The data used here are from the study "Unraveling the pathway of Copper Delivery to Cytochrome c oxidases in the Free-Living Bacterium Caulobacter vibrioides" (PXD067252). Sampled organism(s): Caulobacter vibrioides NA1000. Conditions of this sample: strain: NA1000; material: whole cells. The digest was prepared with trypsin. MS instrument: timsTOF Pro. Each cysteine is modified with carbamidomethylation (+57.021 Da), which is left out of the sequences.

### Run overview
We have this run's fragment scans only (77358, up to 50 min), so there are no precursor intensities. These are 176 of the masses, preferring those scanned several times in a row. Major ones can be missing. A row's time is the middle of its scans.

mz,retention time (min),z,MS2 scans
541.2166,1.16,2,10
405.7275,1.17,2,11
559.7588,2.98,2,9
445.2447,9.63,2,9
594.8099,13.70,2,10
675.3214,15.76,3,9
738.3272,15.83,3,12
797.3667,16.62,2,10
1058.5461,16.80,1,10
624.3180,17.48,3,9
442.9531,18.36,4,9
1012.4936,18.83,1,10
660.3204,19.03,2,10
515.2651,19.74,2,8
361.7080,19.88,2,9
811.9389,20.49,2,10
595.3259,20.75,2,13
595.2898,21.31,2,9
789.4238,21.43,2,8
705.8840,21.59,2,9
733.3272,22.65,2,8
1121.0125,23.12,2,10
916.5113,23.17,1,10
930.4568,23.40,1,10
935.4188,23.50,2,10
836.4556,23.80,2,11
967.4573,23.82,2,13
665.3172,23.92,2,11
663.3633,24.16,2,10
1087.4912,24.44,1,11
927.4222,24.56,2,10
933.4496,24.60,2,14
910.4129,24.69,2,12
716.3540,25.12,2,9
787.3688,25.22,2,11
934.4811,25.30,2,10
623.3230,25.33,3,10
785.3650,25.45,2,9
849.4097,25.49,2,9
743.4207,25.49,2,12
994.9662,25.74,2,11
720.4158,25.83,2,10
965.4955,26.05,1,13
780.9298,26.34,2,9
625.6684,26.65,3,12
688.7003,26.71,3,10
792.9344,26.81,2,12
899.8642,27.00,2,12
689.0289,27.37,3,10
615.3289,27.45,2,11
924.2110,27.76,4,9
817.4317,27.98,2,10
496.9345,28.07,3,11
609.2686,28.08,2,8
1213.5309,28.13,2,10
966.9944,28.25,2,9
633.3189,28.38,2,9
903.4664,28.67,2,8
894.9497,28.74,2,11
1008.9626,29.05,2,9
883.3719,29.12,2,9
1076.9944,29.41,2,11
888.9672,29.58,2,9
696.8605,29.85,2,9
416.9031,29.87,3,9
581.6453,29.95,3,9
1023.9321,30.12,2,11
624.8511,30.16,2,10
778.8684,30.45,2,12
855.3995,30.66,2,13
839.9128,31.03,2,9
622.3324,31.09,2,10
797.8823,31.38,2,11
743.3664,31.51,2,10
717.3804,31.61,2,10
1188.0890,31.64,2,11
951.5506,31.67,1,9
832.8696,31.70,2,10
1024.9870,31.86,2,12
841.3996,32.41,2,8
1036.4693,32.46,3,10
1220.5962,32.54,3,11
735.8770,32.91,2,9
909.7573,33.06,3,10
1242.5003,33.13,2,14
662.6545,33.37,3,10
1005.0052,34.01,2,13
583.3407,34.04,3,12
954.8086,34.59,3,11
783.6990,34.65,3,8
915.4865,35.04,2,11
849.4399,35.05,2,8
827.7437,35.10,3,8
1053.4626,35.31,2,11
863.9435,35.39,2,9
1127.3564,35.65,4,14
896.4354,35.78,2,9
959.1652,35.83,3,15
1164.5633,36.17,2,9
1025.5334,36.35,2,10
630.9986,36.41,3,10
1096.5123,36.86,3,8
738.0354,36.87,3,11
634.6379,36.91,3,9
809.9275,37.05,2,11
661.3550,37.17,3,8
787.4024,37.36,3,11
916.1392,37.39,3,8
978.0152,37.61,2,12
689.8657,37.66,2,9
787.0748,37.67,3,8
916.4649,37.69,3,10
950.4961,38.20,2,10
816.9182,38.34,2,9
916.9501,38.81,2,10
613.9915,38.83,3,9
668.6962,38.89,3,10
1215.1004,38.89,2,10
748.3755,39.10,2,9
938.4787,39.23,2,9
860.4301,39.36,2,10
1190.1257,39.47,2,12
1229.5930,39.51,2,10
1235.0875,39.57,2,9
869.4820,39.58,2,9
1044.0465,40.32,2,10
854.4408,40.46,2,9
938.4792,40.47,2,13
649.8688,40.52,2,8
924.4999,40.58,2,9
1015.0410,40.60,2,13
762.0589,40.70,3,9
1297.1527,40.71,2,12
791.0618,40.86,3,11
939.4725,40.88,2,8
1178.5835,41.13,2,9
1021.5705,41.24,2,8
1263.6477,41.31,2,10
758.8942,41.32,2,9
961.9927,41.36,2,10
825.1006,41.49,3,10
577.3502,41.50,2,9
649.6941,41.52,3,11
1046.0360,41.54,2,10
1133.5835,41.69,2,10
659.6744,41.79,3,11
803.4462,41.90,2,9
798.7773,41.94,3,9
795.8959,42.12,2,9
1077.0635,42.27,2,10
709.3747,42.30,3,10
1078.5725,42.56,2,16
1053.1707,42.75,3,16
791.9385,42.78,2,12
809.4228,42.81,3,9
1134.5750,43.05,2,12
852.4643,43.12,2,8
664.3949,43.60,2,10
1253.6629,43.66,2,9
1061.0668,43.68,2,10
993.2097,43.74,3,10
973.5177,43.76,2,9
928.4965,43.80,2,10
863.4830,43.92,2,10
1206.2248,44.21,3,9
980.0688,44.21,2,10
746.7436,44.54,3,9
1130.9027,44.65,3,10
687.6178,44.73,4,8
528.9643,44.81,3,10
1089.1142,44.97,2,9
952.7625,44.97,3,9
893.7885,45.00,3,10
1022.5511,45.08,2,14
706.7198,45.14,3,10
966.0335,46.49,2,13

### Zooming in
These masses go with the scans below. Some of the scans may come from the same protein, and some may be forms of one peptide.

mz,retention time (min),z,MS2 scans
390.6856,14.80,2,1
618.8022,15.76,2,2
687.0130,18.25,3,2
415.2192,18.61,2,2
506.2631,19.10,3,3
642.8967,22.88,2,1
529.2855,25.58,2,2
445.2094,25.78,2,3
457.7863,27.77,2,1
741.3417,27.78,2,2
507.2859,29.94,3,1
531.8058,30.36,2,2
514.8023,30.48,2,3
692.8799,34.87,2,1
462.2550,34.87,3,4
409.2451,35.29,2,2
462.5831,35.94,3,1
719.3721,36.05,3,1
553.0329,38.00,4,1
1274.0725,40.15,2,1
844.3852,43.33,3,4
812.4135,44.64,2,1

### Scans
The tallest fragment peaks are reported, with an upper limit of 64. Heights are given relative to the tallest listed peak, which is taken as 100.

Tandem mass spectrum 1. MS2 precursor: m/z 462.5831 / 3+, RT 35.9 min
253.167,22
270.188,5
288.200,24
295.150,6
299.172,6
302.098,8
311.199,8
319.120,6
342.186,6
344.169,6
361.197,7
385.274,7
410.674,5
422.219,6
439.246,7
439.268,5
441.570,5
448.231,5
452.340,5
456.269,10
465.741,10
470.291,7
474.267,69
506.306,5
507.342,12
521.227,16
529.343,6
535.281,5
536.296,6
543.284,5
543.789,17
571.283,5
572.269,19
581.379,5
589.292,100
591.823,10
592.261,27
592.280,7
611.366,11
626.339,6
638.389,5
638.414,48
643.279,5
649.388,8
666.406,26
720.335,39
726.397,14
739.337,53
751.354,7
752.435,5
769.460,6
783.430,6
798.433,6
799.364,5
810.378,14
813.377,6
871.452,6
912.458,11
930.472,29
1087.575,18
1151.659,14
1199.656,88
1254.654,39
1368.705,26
Matched peaks: 288.200 y2 | 474.267 y4 | 589.292 y5 | 295.150 y5 2+ | 720.335 y6 | 930.472 y8 | 465.741 y8 2+ | 543.789 y9 2+ | 1199.656 y10 | 456.269 b3 | 666.406 b5 | 571.283 y5-H2O | 572.269 y5-NH3 | 535.281 y9-NH3 2+ | 591.823 y10-NH3 2+ | 439.246 b3-NH3 | 536.296 b4-NH3 | 649.388 b5-NH3 | 448.231 b7-NH3 2+ | 638.414 a5 | 302.098 N(deam)GE internal | 342.186 PLM internal
Peptide candidates:
1. WLRPLMN(deam)GEIR | 99%
From: Acyl-CoA dehydrogenase (CCNA_00726, A0A0H3C5E8)

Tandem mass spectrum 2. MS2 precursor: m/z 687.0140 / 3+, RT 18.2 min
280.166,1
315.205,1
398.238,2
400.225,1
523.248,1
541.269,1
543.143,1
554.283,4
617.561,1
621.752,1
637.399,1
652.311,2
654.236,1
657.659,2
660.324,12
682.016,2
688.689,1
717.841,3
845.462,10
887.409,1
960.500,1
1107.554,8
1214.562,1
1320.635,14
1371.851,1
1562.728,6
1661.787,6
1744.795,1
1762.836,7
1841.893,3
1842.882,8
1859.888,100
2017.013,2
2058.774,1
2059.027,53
Matched peaks: 845.462 y6 | 960.500 y7 | 1107.554 y8 | 554.283 y8 2+ | 660.324 y10 2+ | 717.841 y11 2+ | 1562.728 y12 | 1661.787 y13 | 1762.836 y14 | 1859.888 y15 | 398.238 b4 | 1214.562 b11 | 1841.893 y15-H2O | 1842.882 y15-NH3 | 280.166 b3-NH3 | 541.269 b10-H2O 2+ | 2059.027 parent
Peptide candidates:
1. AKPTVQDPDFDKREEQR | 99%
From: Uncharacterized protein (CCNA_00375, A0A0H3C6P2)

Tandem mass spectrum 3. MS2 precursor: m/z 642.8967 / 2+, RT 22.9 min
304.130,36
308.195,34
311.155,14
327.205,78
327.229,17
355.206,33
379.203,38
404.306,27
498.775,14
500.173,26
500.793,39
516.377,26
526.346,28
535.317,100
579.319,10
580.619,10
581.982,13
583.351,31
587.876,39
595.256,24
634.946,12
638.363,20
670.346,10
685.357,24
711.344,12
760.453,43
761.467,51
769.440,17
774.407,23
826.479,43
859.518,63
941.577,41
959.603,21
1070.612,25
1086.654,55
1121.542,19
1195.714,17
Matched peaks: 516.377 y4 | 760.453 y6 | 859.518 y7 | 1086.654 y9 | 327.205 b3 | 941.577 y8-NH3 | 535.317 y9-NH3 2+
Peptide candidates:
1. VVQVVEDLKKK | 99%
From: Acyl-CoA dehydrogenase (CCNA_00726, A0A0H3C5E8)

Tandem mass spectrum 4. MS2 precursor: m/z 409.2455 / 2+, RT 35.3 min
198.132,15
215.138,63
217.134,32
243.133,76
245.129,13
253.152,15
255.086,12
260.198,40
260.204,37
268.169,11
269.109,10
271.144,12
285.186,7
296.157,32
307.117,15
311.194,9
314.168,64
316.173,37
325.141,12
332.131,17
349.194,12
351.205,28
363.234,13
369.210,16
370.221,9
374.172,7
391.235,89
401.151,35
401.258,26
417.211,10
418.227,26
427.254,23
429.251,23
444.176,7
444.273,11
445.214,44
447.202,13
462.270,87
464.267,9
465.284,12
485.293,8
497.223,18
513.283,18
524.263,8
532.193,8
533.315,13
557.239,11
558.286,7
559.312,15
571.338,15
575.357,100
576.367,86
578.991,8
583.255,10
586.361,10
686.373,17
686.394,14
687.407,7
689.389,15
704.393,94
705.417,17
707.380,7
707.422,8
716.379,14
Matched peaks: 260.198 y2 | 391.235 y3 | 462.270 y4 | 575.357 y5 | 704.393 y6 | 243.133 b2 | 427.254 b4 | 558.286 b5 | 686.394 y6-H2O | 215.138 a2 | 296.157 EIA-H2O internal | 314.168 EIA internal | 429.251 IAMI internal
Peptide candidates:
1. LEIAMIK | 99%
From: Acyl-CoA dehydrogenase (CCNA_00726, A0A0H3C5E8)

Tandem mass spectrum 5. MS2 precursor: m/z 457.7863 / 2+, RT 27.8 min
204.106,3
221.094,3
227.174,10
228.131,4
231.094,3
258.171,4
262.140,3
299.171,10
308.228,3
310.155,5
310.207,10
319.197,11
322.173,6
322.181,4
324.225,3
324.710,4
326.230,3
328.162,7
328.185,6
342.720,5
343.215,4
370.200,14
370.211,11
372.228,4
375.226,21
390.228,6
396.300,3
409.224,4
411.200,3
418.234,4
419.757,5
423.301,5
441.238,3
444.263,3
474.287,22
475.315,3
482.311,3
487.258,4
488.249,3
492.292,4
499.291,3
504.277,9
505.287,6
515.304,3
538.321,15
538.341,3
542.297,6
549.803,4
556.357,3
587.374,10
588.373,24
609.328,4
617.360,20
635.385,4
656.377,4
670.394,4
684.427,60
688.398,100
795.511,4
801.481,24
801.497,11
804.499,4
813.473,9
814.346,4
Matched peaks: 319.197 y3 | 504.277 y5 | 617.360 y6 | 688.398 y7 | 801.481 y8 | 227.174 b2 | 372.228 y4-H2O | 299.171 AIN internal
Peptide candidates:
1. ILAINAATK | 99%
From: O-antigen acetylase (CCNA_00353, A0A0H3C538)
Probably mixed in: TEPLVLDK/2 at m/z 457.76, with 262.140 y2 | 375.226 y3 | 474.287 y4 | 587.374 y5 | 684.427 y6 | 813.473 y7

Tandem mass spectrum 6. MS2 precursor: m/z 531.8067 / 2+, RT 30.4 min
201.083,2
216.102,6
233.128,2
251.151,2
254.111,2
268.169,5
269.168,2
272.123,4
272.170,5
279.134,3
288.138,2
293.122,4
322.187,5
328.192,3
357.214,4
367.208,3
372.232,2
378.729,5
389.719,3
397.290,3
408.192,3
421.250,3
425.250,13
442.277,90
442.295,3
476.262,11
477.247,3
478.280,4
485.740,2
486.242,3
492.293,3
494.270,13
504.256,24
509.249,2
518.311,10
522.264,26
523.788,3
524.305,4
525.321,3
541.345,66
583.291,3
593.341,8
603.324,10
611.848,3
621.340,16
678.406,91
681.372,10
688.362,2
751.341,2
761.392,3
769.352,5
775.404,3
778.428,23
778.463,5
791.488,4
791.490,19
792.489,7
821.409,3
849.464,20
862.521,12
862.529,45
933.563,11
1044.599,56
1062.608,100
Matched peaks: 442.277 y4 | 541.345 y5 | 678.406 y6 | 791.488 y7 | 862.529 y8 | 933.563 y9 | 201.083 b2 | 272.123 b3 | 522.264 b5 | 621.340 b6 | 775.404 b8 | 328.192 y3-NH3 | 425.250 y4-NH3 | 254.111 b3-H2O | 504.256 b5-H2O | 603.324 b6-H2O | 494.270 a5 | 593.341 a6 | 1062.608 parent | 251.151 LH internal | 322.187 ALH internal
Peptide candidates:
1. EAALHVPGIR | 99%
From: Acyl-CoA dehydrogenase (CCNA_00726, A0A0H3C5E8)
Probably mixed in: SQAPYFVPR/2 at m/z 532.78, with 272.170 y2 | 518.311 y4 | 681.372 y5 | 778.428 y6 | 849.464 y7

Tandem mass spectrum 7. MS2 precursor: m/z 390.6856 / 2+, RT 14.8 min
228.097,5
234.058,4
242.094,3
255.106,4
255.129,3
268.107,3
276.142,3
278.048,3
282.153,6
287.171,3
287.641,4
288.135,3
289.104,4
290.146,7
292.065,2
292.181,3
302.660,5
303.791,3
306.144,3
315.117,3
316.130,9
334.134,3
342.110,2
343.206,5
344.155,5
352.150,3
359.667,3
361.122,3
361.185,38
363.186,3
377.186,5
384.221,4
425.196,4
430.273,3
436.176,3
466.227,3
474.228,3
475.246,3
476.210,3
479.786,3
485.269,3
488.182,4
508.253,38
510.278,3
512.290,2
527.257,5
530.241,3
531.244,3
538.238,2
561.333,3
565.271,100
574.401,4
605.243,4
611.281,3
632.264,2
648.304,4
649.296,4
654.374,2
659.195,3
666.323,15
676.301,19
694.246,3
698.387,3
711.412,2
Matched peaks: 290.146 y2 | 361.185 y3 | 508.253 y4 | 565.271 y5 | 666.323 y6 | 344.155 y3-NH3 | 648.304 y6-H2O | 649.296 y6-NH3 | 255.106 b3-H2O | 288.135 TGF-H2O internal | 306.144 TGF internal | 377.186 TGFA internal
Peptide candidates:
1. NTGFADR | 99%
From: Uncharacterized protein (CCNA_00375, A0A0H3C6P2)

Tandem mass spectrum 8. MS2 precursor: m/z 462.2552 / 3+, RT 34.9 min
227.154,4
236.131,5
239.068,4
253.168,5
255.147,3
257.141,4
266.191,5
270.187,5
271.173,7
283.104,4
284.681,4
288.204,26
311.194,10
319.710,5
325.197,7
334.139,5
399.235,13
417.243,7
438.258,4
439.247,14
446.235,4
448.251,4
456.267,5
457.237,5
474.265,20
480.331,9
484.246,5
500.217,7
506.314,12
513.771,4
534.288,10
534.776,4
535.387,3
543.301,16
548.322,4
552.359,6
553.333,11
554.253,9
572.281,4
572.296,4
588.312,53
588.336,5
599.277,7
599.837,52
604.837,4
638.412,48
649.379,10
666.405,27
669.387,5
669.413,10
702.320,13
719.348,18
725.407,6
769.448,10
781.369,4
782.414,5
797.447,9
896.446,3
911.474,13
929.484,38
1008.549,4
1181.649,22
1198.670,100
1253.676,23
Against scan 1, the neutral mass is about 0.98 Da lighter. The peaks in common include scan 1's b3, b5, y2 and y4. Shifted by that mass, divided by the ion's charge: that scan's y5 to 588.312, y6 to 719.348, y8 to 929.484, y9 2+ to 543.301, y10 to 1198.670.
Matched peaks: 288.204 y2 | 417.243 y3 | 474.265 y4 | 588.312 y5 | 719.348 y6 | 929.484 y8 | 543.301 y9 2+ | 1198.670 y10 | 599.837 y10 2+ | 456.267 b3 | 666.405 b5 | 797.447 b6 | 271.173 y2-NH3 | 399.235 y3-H2O | 457.237 y4-NH3 | 702.320 y6-NH3 | 911.474 y8-H2O | 534.288 y9-H2O 2+ | 534.776 y9-NH3 2+ | 1181.649 y10-NH3 | 438.258 b3-H2O | 439.247 b3-NH3 | 649.379 b5-NH3 | 325.197 b5-NH3 2+ | 638.412 a5 | 769.448 a6 | 480.331 LRPL internal
Peptide candidates:
1. WLRPLMNGEIR | 99%
From: Acyl-CoA dehydrogenase (CCNA_00726, A0A0H3C5E8)

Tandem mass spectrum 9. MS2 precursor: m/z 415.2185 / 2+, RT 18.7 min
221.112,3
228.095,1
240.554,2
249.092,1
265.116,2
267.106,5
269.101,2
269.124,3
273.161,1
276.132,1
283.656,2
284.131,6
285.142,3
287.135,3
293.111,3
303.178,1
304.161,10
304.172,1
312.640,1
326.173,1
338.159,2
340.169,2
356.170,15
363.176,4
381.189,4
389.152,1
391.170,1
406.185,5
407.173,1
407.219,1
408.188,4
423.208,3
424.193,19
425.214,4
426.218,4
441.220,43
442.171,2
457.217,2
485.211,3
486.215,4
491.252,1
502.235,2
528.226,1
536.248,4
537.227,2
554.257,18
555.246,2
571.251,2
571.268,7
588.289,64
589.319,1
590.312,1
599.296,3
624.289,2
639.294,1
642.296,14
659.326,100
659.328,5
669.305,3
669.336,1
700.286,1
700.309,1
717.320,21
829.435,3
Matched peaks: 304.161 y2 | 441.220 y3 | 588.289 y4 | 659.326 y5 | 287.135 y2-NH3 | 423.208 y3-H2O | 424.193 y3-NH3 | 571.268 y4-NH3 | 642.296 y5-NH3 | 829.435 parent | 267.106 HE internal | 356.170 AFH internal | 485.211 AFHE internal
Peptide candidates:
1. GLAFHER | 99%
From: Thymidylate kinase (tmk, Q9RQJ9)

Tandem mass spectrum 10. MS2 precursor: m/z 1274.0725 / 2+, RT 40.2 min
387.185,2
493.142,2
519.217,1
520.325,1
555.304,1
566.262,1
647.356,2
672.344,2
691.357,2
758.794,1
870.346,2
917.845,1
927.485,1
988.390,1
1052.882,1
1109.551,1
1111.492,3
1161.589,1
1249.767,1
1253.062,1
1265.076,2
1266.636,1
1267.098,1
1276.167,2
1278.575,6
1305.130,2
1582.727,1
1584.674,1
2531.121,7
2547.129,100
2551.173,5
Matched peaks: 647.356 y5 | 1278.575 y11 | 1111.492 b10 | 672.344 b7-H2O | 1265.076 parent-H2O 2+ | 2547.129 parent
Peptide candidates:
1. VGFASEVFNCSAPDTGNM(ox)EVLMR | 55%
From: Acyl-CoA dehydrogenase (CCNA_00726, A0A0H3C5E8), if the peptide is right

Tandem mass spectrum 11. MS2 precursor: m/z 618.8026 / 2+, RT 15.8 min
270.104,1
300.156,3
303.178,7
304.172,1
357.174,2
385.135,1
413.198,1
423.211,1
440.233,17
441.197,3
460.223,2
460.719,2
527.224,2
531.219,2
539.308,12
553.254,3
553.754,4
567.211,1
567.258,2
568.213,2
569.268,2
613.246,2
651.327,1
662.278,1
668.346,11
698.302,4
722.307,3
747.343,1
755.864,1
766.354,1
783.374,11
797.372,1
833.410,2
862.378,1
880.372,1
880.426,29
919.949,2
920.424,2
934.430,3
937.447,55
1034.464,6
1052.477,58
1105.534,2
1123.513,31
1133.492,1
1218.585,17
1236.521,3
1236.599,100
Matched peaks: 303.178 y2 | 440.233 y3 | 539.308 y4 | 668.346 y5 | 783.374 y6 | 880.426 y7 | 937.447 y8 | 1052.477 y9 | 1123.513 y10 | 300.156 b3 | 357.174 b4 | 569.268 b6 | 698.302 b7 | 797.372 b8 | 934.430 b9 | 423.211 y3-NH3 | 651.327 y5-NH3 | 766.354 y6-NH3 | 920.424 y8-NH3 | 460.223 y8-H2O 2+ | 460.719 y8-NH3 2+ | 1034.464 y9-H2O | 553.254 y10-H2O 2+ | 553.754 y10-NH3 2+ | 1236.599 parent | 385.135 DGPD internal | 441.197 PDEV internal
Peptide candidates:
1. LADGPDEVHQR | 99%
From: Acyl-CoA dehydrogenase (CCNA_00726, A0A0H3C5E8)

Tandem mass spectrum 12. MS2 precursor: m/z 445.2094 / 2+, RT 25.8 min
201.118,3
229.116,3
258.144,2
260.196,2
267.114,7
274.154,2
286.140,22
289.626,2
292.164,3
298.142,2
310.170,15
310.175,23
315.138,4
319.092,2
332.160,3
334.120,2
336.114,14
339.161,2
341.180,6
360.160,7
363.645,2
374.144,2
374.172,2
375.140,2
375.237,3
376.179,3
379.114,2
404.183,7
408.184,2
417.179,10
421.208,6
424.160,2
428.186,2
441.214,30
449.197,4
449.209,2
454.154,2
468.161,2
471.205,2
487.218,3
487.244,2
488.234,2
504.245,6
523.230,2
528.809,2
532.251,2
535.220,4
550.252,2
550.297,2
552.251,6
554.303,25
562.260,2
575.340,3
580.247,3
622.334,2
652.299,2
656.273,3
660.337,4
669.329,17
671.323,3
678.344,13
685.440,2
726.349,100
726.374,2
Matched peaks: 310.175 y2 | 441.214 y3 | 554.303 y4 | 669.329 y5 | 726.349 y6 | 336.114 b3 | 449.197 b4 | 580.247 b5 | 292.164 y2-H2O | 652.299 y5-NH3 | 421.208 a4 | 552.251 a5 | 229.116 DL internal | 286.140 GDL internal | 360.160 DLM internal | 417.179 GDLM internal
Peptide candidates:
1. YGDLMYK | 99%
From: Acyl-CoA dehydrogenase (CCNA_00726, A0A0H3C5E8)

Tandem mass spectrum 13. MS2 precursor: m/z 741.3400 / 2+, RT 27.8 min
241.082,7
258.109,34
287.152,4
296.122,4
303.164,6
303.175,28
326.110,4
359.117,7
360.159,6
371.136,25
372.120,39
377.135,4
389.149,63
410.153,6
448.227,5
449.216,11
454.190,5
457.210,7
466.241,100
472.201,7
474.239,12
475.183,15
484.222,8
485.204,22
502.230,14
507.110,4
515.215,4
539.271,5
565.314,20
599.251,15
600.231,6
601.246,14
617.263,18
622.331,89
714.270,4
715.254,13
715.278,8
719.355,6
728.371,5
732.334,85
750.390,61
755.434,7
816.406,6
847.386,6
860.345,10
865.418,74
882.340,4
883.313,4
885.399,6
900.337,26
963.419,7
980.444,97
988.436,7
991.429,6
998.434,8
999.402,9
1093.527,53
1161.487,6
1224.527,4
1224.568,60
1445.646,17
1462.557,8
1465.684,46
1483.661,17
Matched peaks: none
Peptide candidates: no confident match

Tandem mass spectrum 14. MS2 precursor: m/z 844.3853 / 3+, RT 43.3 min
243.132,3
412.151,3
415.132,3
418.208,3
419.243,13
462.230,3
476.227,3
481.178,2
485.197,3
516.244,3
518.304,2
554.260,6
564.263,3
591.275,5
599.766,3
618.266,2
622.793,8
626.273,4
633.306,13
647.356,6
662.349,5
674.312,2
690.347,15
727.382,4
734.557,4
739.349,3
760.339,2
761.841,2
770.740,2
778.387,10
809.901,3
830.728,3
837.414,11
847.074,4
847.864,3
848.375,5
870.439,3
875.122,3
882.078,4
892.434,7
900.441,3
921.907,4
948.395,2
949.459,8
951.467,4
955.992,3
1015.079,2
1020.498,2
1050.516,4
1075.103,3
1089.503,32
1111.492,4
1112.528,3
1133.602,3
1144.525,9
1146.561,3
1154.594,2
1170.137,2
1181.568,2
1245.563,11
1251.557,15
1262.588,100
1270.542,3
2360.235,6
Matched peaks: 419.243 y3 | 518.304 y4 | 647.356 y5 | 778.387 y6 | 892.434 y7 | 949.459 y8 | 1050.516 y9 | 1262.588 y11 | 847.864 y15 2+ | 462.230 b5 | 591.275 b6 | 690.347 b7 | 837.414 b8 | 951.467 b9 | 1111.492 b10 | 1245.563 y11-NH3 | 622.793 y11-H2O 2+ | 1251.557 b12-H2O | 662.349 a7 | 485.197 PDTGN internal
Peptide candidates:
1. VGFASEVFNCSAPDTGNMEVLMR | 99%
From: Acyl-CoA dehydrogenase (CCNA_00726, A0A0H3C5E8)

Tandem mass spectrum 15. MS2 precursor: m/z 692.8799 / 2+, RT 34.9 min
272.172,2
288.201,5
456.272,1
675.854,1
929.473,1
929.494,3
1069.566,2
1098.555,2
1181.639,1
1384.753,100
Same neutral mass as scan 8, in a different charge state and at about the same time. The peaks in common include that scan's b3, y2 and y8.
Matched peaks: 288.201 y2 | 929.494 y8 | 456.272 b3 | 1181.639 y10-NH3 | 272.172 a2 | 1384.753 parent
Peptide candidates:
1. WLRPLMNGEIR | 60%
From: Acyl-CoA dehydrogenase (CCNA_00726, A0A0H3C5E8), if the peptide is right

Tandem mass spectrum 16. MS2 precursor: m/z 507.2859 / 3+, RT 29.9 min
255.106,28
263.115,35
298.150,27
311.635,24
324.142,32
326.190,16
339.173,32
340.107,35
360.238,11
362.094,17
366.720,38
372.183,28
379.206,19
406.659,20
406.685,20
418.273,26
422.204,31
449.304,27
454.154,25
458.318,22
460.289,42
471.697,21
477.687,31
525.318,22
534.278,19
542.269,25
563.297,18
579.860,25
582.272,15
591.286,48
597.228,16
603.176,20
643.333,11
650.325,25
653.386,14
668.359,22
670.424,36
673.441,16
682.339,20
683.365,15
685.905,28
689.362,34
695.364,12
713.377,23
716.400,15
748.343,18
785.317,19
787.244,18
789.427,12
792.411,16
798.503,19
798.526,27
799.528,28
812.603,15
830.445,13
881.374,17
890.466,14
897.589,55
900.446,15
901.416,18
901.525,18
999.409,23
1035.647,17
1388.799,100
Matched peaks: 460.289 y4 | 670.424 y6 | 798.526 y7 | 897.589 y8 | 449.304 y8 2+ | 1388.799 y13 | 579.860 y11-H2O 2+ | 685.905 y13-H2O 2+ | 591.286 PDAAHV internal
Peptide candidates:
1. MPDAAHVKPLTALR | 90%
From: O-antigen acetylase (CCNA_00353, A0A0H3C538)

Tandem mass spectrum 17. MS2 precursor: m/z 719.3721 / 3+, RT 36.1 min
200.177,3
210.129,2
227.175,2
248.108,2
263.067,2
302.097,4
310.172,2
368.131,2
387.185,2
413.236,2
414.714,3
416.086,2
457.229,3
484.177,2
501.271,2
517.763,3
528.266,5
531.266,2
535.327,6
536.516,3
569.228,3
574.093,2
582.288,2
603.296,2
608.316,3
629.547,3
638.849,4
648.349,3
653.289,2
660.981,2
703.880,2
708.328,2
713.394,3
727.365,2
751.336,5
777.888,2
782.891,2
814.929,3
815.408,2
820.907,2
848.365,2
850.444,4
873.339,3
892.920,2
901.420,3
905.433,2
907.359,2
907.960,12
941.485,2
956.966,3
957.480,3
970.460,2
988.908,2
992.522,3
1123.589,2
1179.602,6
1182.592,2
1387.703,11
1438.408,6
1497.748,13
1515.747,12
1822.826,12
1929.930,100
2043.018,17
Matched peaks: 535.327 y5 | 1179.602 y13 | 1387.703 y15 | 1515.747 y16 | 814.929 y17 2+ | 850.444 y18 2+ | 907.960 y19 2+ | 1929.930 y20 | 2043.018 y21 | 227.175 b2 | 457.229 b4 | 528.266 b5 | 517.763 b10 2+ | 603.296 b13 2+ | 1497.748 y16-H2O | 956.966 y20-NH3 2+ | 302.097 DDA internal
Peptide candidates:
1. IIDDAIQAHGGGGVTTDFGLAK | 99%
From: Acyl-CoA dehydrogenase (CCNA_00726, A0A0H3C5E8)

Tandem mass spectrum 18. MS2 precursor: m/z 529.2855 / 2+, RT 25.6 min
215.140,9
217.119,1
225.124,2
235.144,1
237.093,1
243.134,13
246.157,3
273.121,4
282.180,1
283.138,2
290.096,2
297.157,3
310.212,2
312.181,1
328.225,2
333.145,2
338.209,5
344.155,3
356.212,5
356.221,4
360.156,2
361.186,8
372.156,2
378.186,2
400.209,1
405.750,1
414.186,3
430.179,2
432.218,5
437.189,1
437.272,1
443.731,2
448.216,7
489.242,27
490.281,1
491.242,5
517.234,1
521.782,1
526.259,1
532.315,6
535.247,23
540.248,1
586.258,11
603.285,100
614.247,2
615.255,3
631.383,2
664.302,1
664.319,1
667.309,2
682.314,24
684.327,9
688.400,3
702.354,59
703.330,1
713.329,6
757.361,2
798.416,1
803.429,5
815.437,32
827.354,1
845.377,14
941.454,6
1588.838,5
Matched peaks: 361.186 y3 | 432.218 y4 | 489.242 y5 | 603.285 y6 | 702.354 y7 | 815.437 y8 | 243.134 b2 | 356.221 b3 | 273.121 y2-NH3 | 344.155 y3-NH3 | 586.258 y6-NH3 | 798.416 y8-NH3 | 225.124 b2-H2O | 338.209 b3-H2O | 437.272 b4-H2O | 215.140 a2 | 328.225 a3
Peptide candidates:
1. ELLVNGAADR | 99%
From: Thymidylate kinase (tmk, Q9RQJ9)
Probably mixed in: DVYFSSDAR/2 at m/z 530.24, with 246.157 y2 | 448.216 y4 | 535.247 y5 | 682.314 y6 | 845.377 y7

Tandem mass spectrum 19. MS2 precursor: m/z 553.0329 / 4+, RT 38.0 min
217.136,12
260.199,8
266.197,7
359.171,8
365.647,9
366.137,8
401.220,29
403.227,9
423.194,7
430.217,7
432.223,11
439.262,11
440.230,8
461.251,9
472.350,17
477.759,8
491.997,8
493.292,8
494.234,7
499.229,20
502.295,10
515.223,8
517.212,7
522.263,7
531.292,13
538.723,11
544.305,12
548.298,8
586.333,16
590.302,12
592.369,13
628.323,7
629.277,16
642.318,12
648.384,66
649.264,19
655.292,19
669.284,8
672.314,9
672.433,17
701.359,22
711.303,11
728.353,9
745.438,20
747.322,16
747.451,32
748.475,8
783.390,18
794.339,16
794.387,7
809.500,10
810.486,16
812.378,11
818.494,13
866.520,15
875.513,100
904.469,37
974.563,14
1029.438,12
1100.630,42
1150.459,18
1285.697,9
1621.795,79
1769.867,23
Matched peaks: 260.199 y2 | 472.350 y4 | 672.433 y6 | 809.500 y7 | 866.520 y8 | 502.295 y9 2+ | 1100.630 y10 | 586.333 y11 2+ | 701.359 y13 2+ | 522.263 y14 3+ | 1621.795 y15 | 590.302 y16 3+ | 672.314 b12 2+ | 493.292 y9-H2O 2+ | 217.136 a2 | 401.220 PVFG internal
Peptide candidates:
1. MLPVFGYDDAPHGHAEVILK | 99%
From: Acyl-CoA dehydrogenase (CCNA_00726, A0A0H3C5E8)

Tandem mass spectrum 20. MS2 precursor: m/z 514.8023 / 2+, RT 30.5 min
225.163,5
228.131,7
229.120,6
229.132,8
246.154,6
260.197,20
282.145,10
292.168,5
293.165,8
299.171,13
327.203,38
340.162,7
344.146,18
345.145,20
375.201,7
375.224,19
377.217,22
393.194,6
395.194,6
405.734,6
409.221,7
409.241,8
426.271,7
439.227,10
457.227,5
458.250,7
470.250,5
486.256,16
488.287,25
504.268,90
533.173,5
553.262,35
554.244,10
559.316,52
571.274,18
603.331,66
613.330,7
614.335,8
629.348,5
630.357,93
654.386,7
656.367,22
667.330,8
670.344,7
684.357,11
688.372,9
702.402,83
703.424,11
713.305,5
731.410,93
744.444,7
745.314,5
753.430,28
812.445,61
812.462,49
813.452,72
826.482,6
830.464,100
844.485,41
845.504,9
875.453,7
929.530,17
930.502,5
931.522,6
Compared with scan 3, this peptide measures about 256.19 Da lighter. Recurring here: scan 3's b3. Moved by the same mass: that scan's y4 to 260.197 (y2 here), y6 to 504.268 (y4 here), y7 to 603.331 (y5 here), y9 to 830.464 (y7 here).
Matched peaks: 260.197 y2 | 375.224 y3 | 504.268 y4 | 603.331 y5 | 702.402 y6 | 830.464 y7 | 929.530 y8 | 327.203 b3 | 426.271 b4 | 654.386 b6 | 486.256 y4-H2O | 293.165 y5-H2O 2+ | 812.445 y7-H2O | 409.241 b4-NH3 | 344.146 VED internal | 457.227 VEDL internal
Peptide candidates:
1. VVQVVEDLK | 99%
From: Acyl-CoA dehydrogenase (CCNA_00726, A0A0H3C5E8)
Probably mixed in: ANLTAALEAR/2 at m/z 515.29, with 246.154 y2 | 299.171 b3 | 375.201 y3 | 559.316 y5 | 630.357 y6 | 731.410 y7 | 844.485 y8

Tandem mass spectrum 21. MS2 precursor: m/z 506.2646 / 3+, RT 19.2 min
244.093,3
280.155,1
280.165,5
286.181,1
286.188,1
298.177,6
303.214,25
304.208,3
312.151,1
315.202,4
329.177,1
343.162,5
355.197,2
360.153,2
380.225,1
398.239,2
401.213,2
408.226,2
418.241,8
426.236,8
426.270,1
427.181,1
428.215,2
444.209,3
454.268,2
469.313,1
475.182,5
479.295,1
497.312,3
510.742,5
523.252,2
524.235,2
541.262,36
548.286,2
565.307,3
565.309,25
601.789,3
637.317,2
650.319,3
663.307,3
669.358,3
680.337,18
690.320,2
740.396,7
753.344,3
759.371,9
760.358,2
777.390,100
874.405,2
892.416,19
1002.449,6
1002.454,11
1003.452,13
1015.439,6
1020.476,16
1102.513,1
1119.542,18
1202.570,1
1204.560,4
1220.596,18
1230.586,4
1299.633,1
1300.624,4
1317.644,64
Relative to scan 2, this peptide measures about 542.25 Da lighter. The peaks in common include scan 2's b4. Moved by the same mass: that scan's y6 to 303.214 (y2 here), y7 to 418.241 (y3 here), y8 to 565.309 (y4 here), y12 to 1020.476 (y8 here), y13 to 1119.542 (y9 here).
Matched peaks: 303.214 y2 | 418.241 y3 | 565.309 y4 | 680.337 y5 | 777.390 y6 | 892.416 y7 | 1020.476 y8 | 510.742 y8 2+ | 1119.542 y9 | 1220.596 y10 | 1317.644 y11 | 398.239 b4 | 497.312 b5 | 740.396 b7 | 286.188 y2-NH3 | 401.213 y3-NH3 | 548.286 y4-NH3 | 663.307 y5-NH3 | 760.358 y6-NH3 | 874.405 y7-H2O | 1003.452 y8-NH3 | 1102.513 y9-NH3 | 1202.570 y10-H2O | 601.789 y10-H2O 2+ | 1299.633 y11-H2O | 1300.624 y11-NH3 | 650.319 y11-H2O 2+ | 280.165 b3-NH3 | 380.225 b4-H2O | 479.295 b5-H2O | 469.313 a5 | 244.093 QD internal | 298.177 PTV internal | 343.162 VQD internal | 360.153 PDF internal | 426.236 PTVQ internal | 426.270 KPTV internal | 444.209 TVQD internal | 475.182 DPDF internal | 541.262 PTVQD internal
Peptide candidates:
1. AKPTVQDPDFDKR | 99%
From: Uncharacterized protein (CCNA_00375, A0A0H3C6P2)

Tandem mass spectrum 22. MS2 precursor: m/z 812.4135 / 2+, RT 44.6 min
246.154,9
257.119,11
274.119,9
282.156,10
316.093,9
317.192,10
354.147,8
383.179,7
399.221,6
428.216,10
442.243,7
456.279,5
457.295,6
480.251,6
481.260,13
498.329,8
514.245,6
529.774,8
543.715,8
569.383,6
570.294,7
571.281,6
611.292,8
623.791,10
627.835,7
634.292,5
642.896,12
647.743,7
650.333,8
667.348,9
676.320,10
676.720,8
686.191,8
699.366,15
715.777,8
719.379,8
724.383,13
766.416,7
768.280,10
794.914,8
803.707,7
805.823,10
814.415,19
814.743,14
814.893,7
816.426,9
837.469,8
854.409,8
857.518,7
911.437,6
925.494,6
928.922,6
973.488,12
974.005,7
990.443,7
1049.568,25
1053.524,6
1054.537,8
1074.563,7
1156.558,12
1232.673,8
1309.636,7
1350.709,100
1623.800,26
Matched peaks: 246.154 y2 | 317.192 y3 | 480.251 y4 | 611.292 y5 | 724.383 y6 | 837.469 y7 | 1053.524 y9 | 1350.709 y12 | 719.379 y13 2+ | 274.119 b2 | 571.281 b5 | 667.348 y12-NH3 2+ | 514.245 PVTES internal
Peptide candidates:
1. WSPVTESLLMYAAR | 99%
From: Thymidylate kinase (tmk, Q9RQJ9)

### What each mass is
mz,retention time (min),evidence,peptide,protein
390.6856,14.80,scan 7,NTGFADR,Uncharacterized protein (A0A0H3C6P2)
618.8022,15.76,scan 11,LADGPDEVHQR,Acyl-CoA dehydrogenase (A0A0H3C5E8)
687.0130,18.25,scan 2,AKPTVQDPDFDKREEQR,Uncharacterized protein (A0A0H3C6P2)
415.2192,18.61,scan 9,GLAFHER,tmk
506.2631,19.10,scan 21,AKPTVQDPDFDKR,Uncharacterized protein (A0A0H3C6P2)
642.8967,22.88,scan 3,VVQVVEDLKKK,Acyl-CoA dehydrogenase (A0A0H3C5E8)
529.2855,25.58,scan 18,ELLVNGAADR,tmk
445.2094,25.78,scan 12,YGDLMYK,Acyl-CoA dehydrogenase (A0A0H3C5E8)
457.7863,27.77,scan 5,ILAINAATK,O-antigen acetylase (A0A0H3C538)
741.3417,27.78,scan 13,unknown,-
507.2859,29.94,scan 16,MPDAAHVKPLTALR,O-antigen acetylase (A0A0H3C538)
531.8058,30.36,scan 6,EAALHVPGIR,Acyl-CoA dehydrogenase (A0A0H3C5E8)
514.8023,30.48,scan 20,VVQVVEDLK,Acyl-CoA dehydrogenase (A0A0H3C5E8)
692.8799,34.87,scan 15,WLRPLMNGEIR (uncertain),"Acyl-CoA dehydrogenase (A0A0H3C5E8), if the peptide is right"
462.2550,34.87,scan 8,WLRPLMNGEIR,Acyl-CoA dehydrogenase (A0A0H3C5E8)
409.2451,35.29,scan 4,LEIAMIK,Acyl-CoA dehydrogenase (A0A0H3C5E8)
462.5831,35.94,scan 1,WLRPLMN(deam)GEIR,Acyl-CoA dehydrogenase (A0A0H3C5E8)
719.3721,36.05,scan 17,IIDDAIQAHGGGGVTTDFGLAK,Acyl-CoA dehydrogenase (A0A0H3C5E8)
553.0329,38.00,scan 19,MLPVFGYDDAPHGHAEVILK,Acyl-CoA dehydrogenase (A0A0H3C5E8)
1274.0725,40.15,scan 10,VGFASEVFNCSAPDTGNM(ox)EVLMR (uncertain),"Acyl-CoA dehydrogenase (A0A0H3C5E8), if the peptide is right"
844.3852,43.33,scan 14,VGFASEVFNCSAPDTGNMEVLMR,Acyl-CoA dehydrogenase (A0A0H3C5E8)
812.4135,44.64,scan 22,WSPVTESLLMYAAR,tmk

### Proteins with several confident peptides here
- Scans 1, 3, 4, 6, 8, 11, 12, 14, 17, 19 and 20: 10 peptides of Acyl-CoA dehydrogenase (CCNA_00726, A0A0H3C5E8). These scans cover residues 45-55, 101-123, 133-143, 226-245, 347-353, 363-384, 394-404, 414-420 and 426-435 of its 435 residues. Scans 10 and 15 may belong here too.
- Scans 2, 7 and 21: 3 peptides of Uncharacterized protein (CCNA_00375, A0A0H3C6P2). These scans cover residues 6-12 and 29-45 of its 129 residues.
- Scans 5 and 16: 2 peptides of O-antigen acetylase (CCNA_00353, A0A0H3C538). These scans cover residues 1-14 and 299-307 of its 364 residues.
- Scans 9, 18 and 22: 3 peptides of Thymidylate kinase (tmk, Q9RQJ9). These scans cover residues 52-75 and 160-166 of its 208 residues.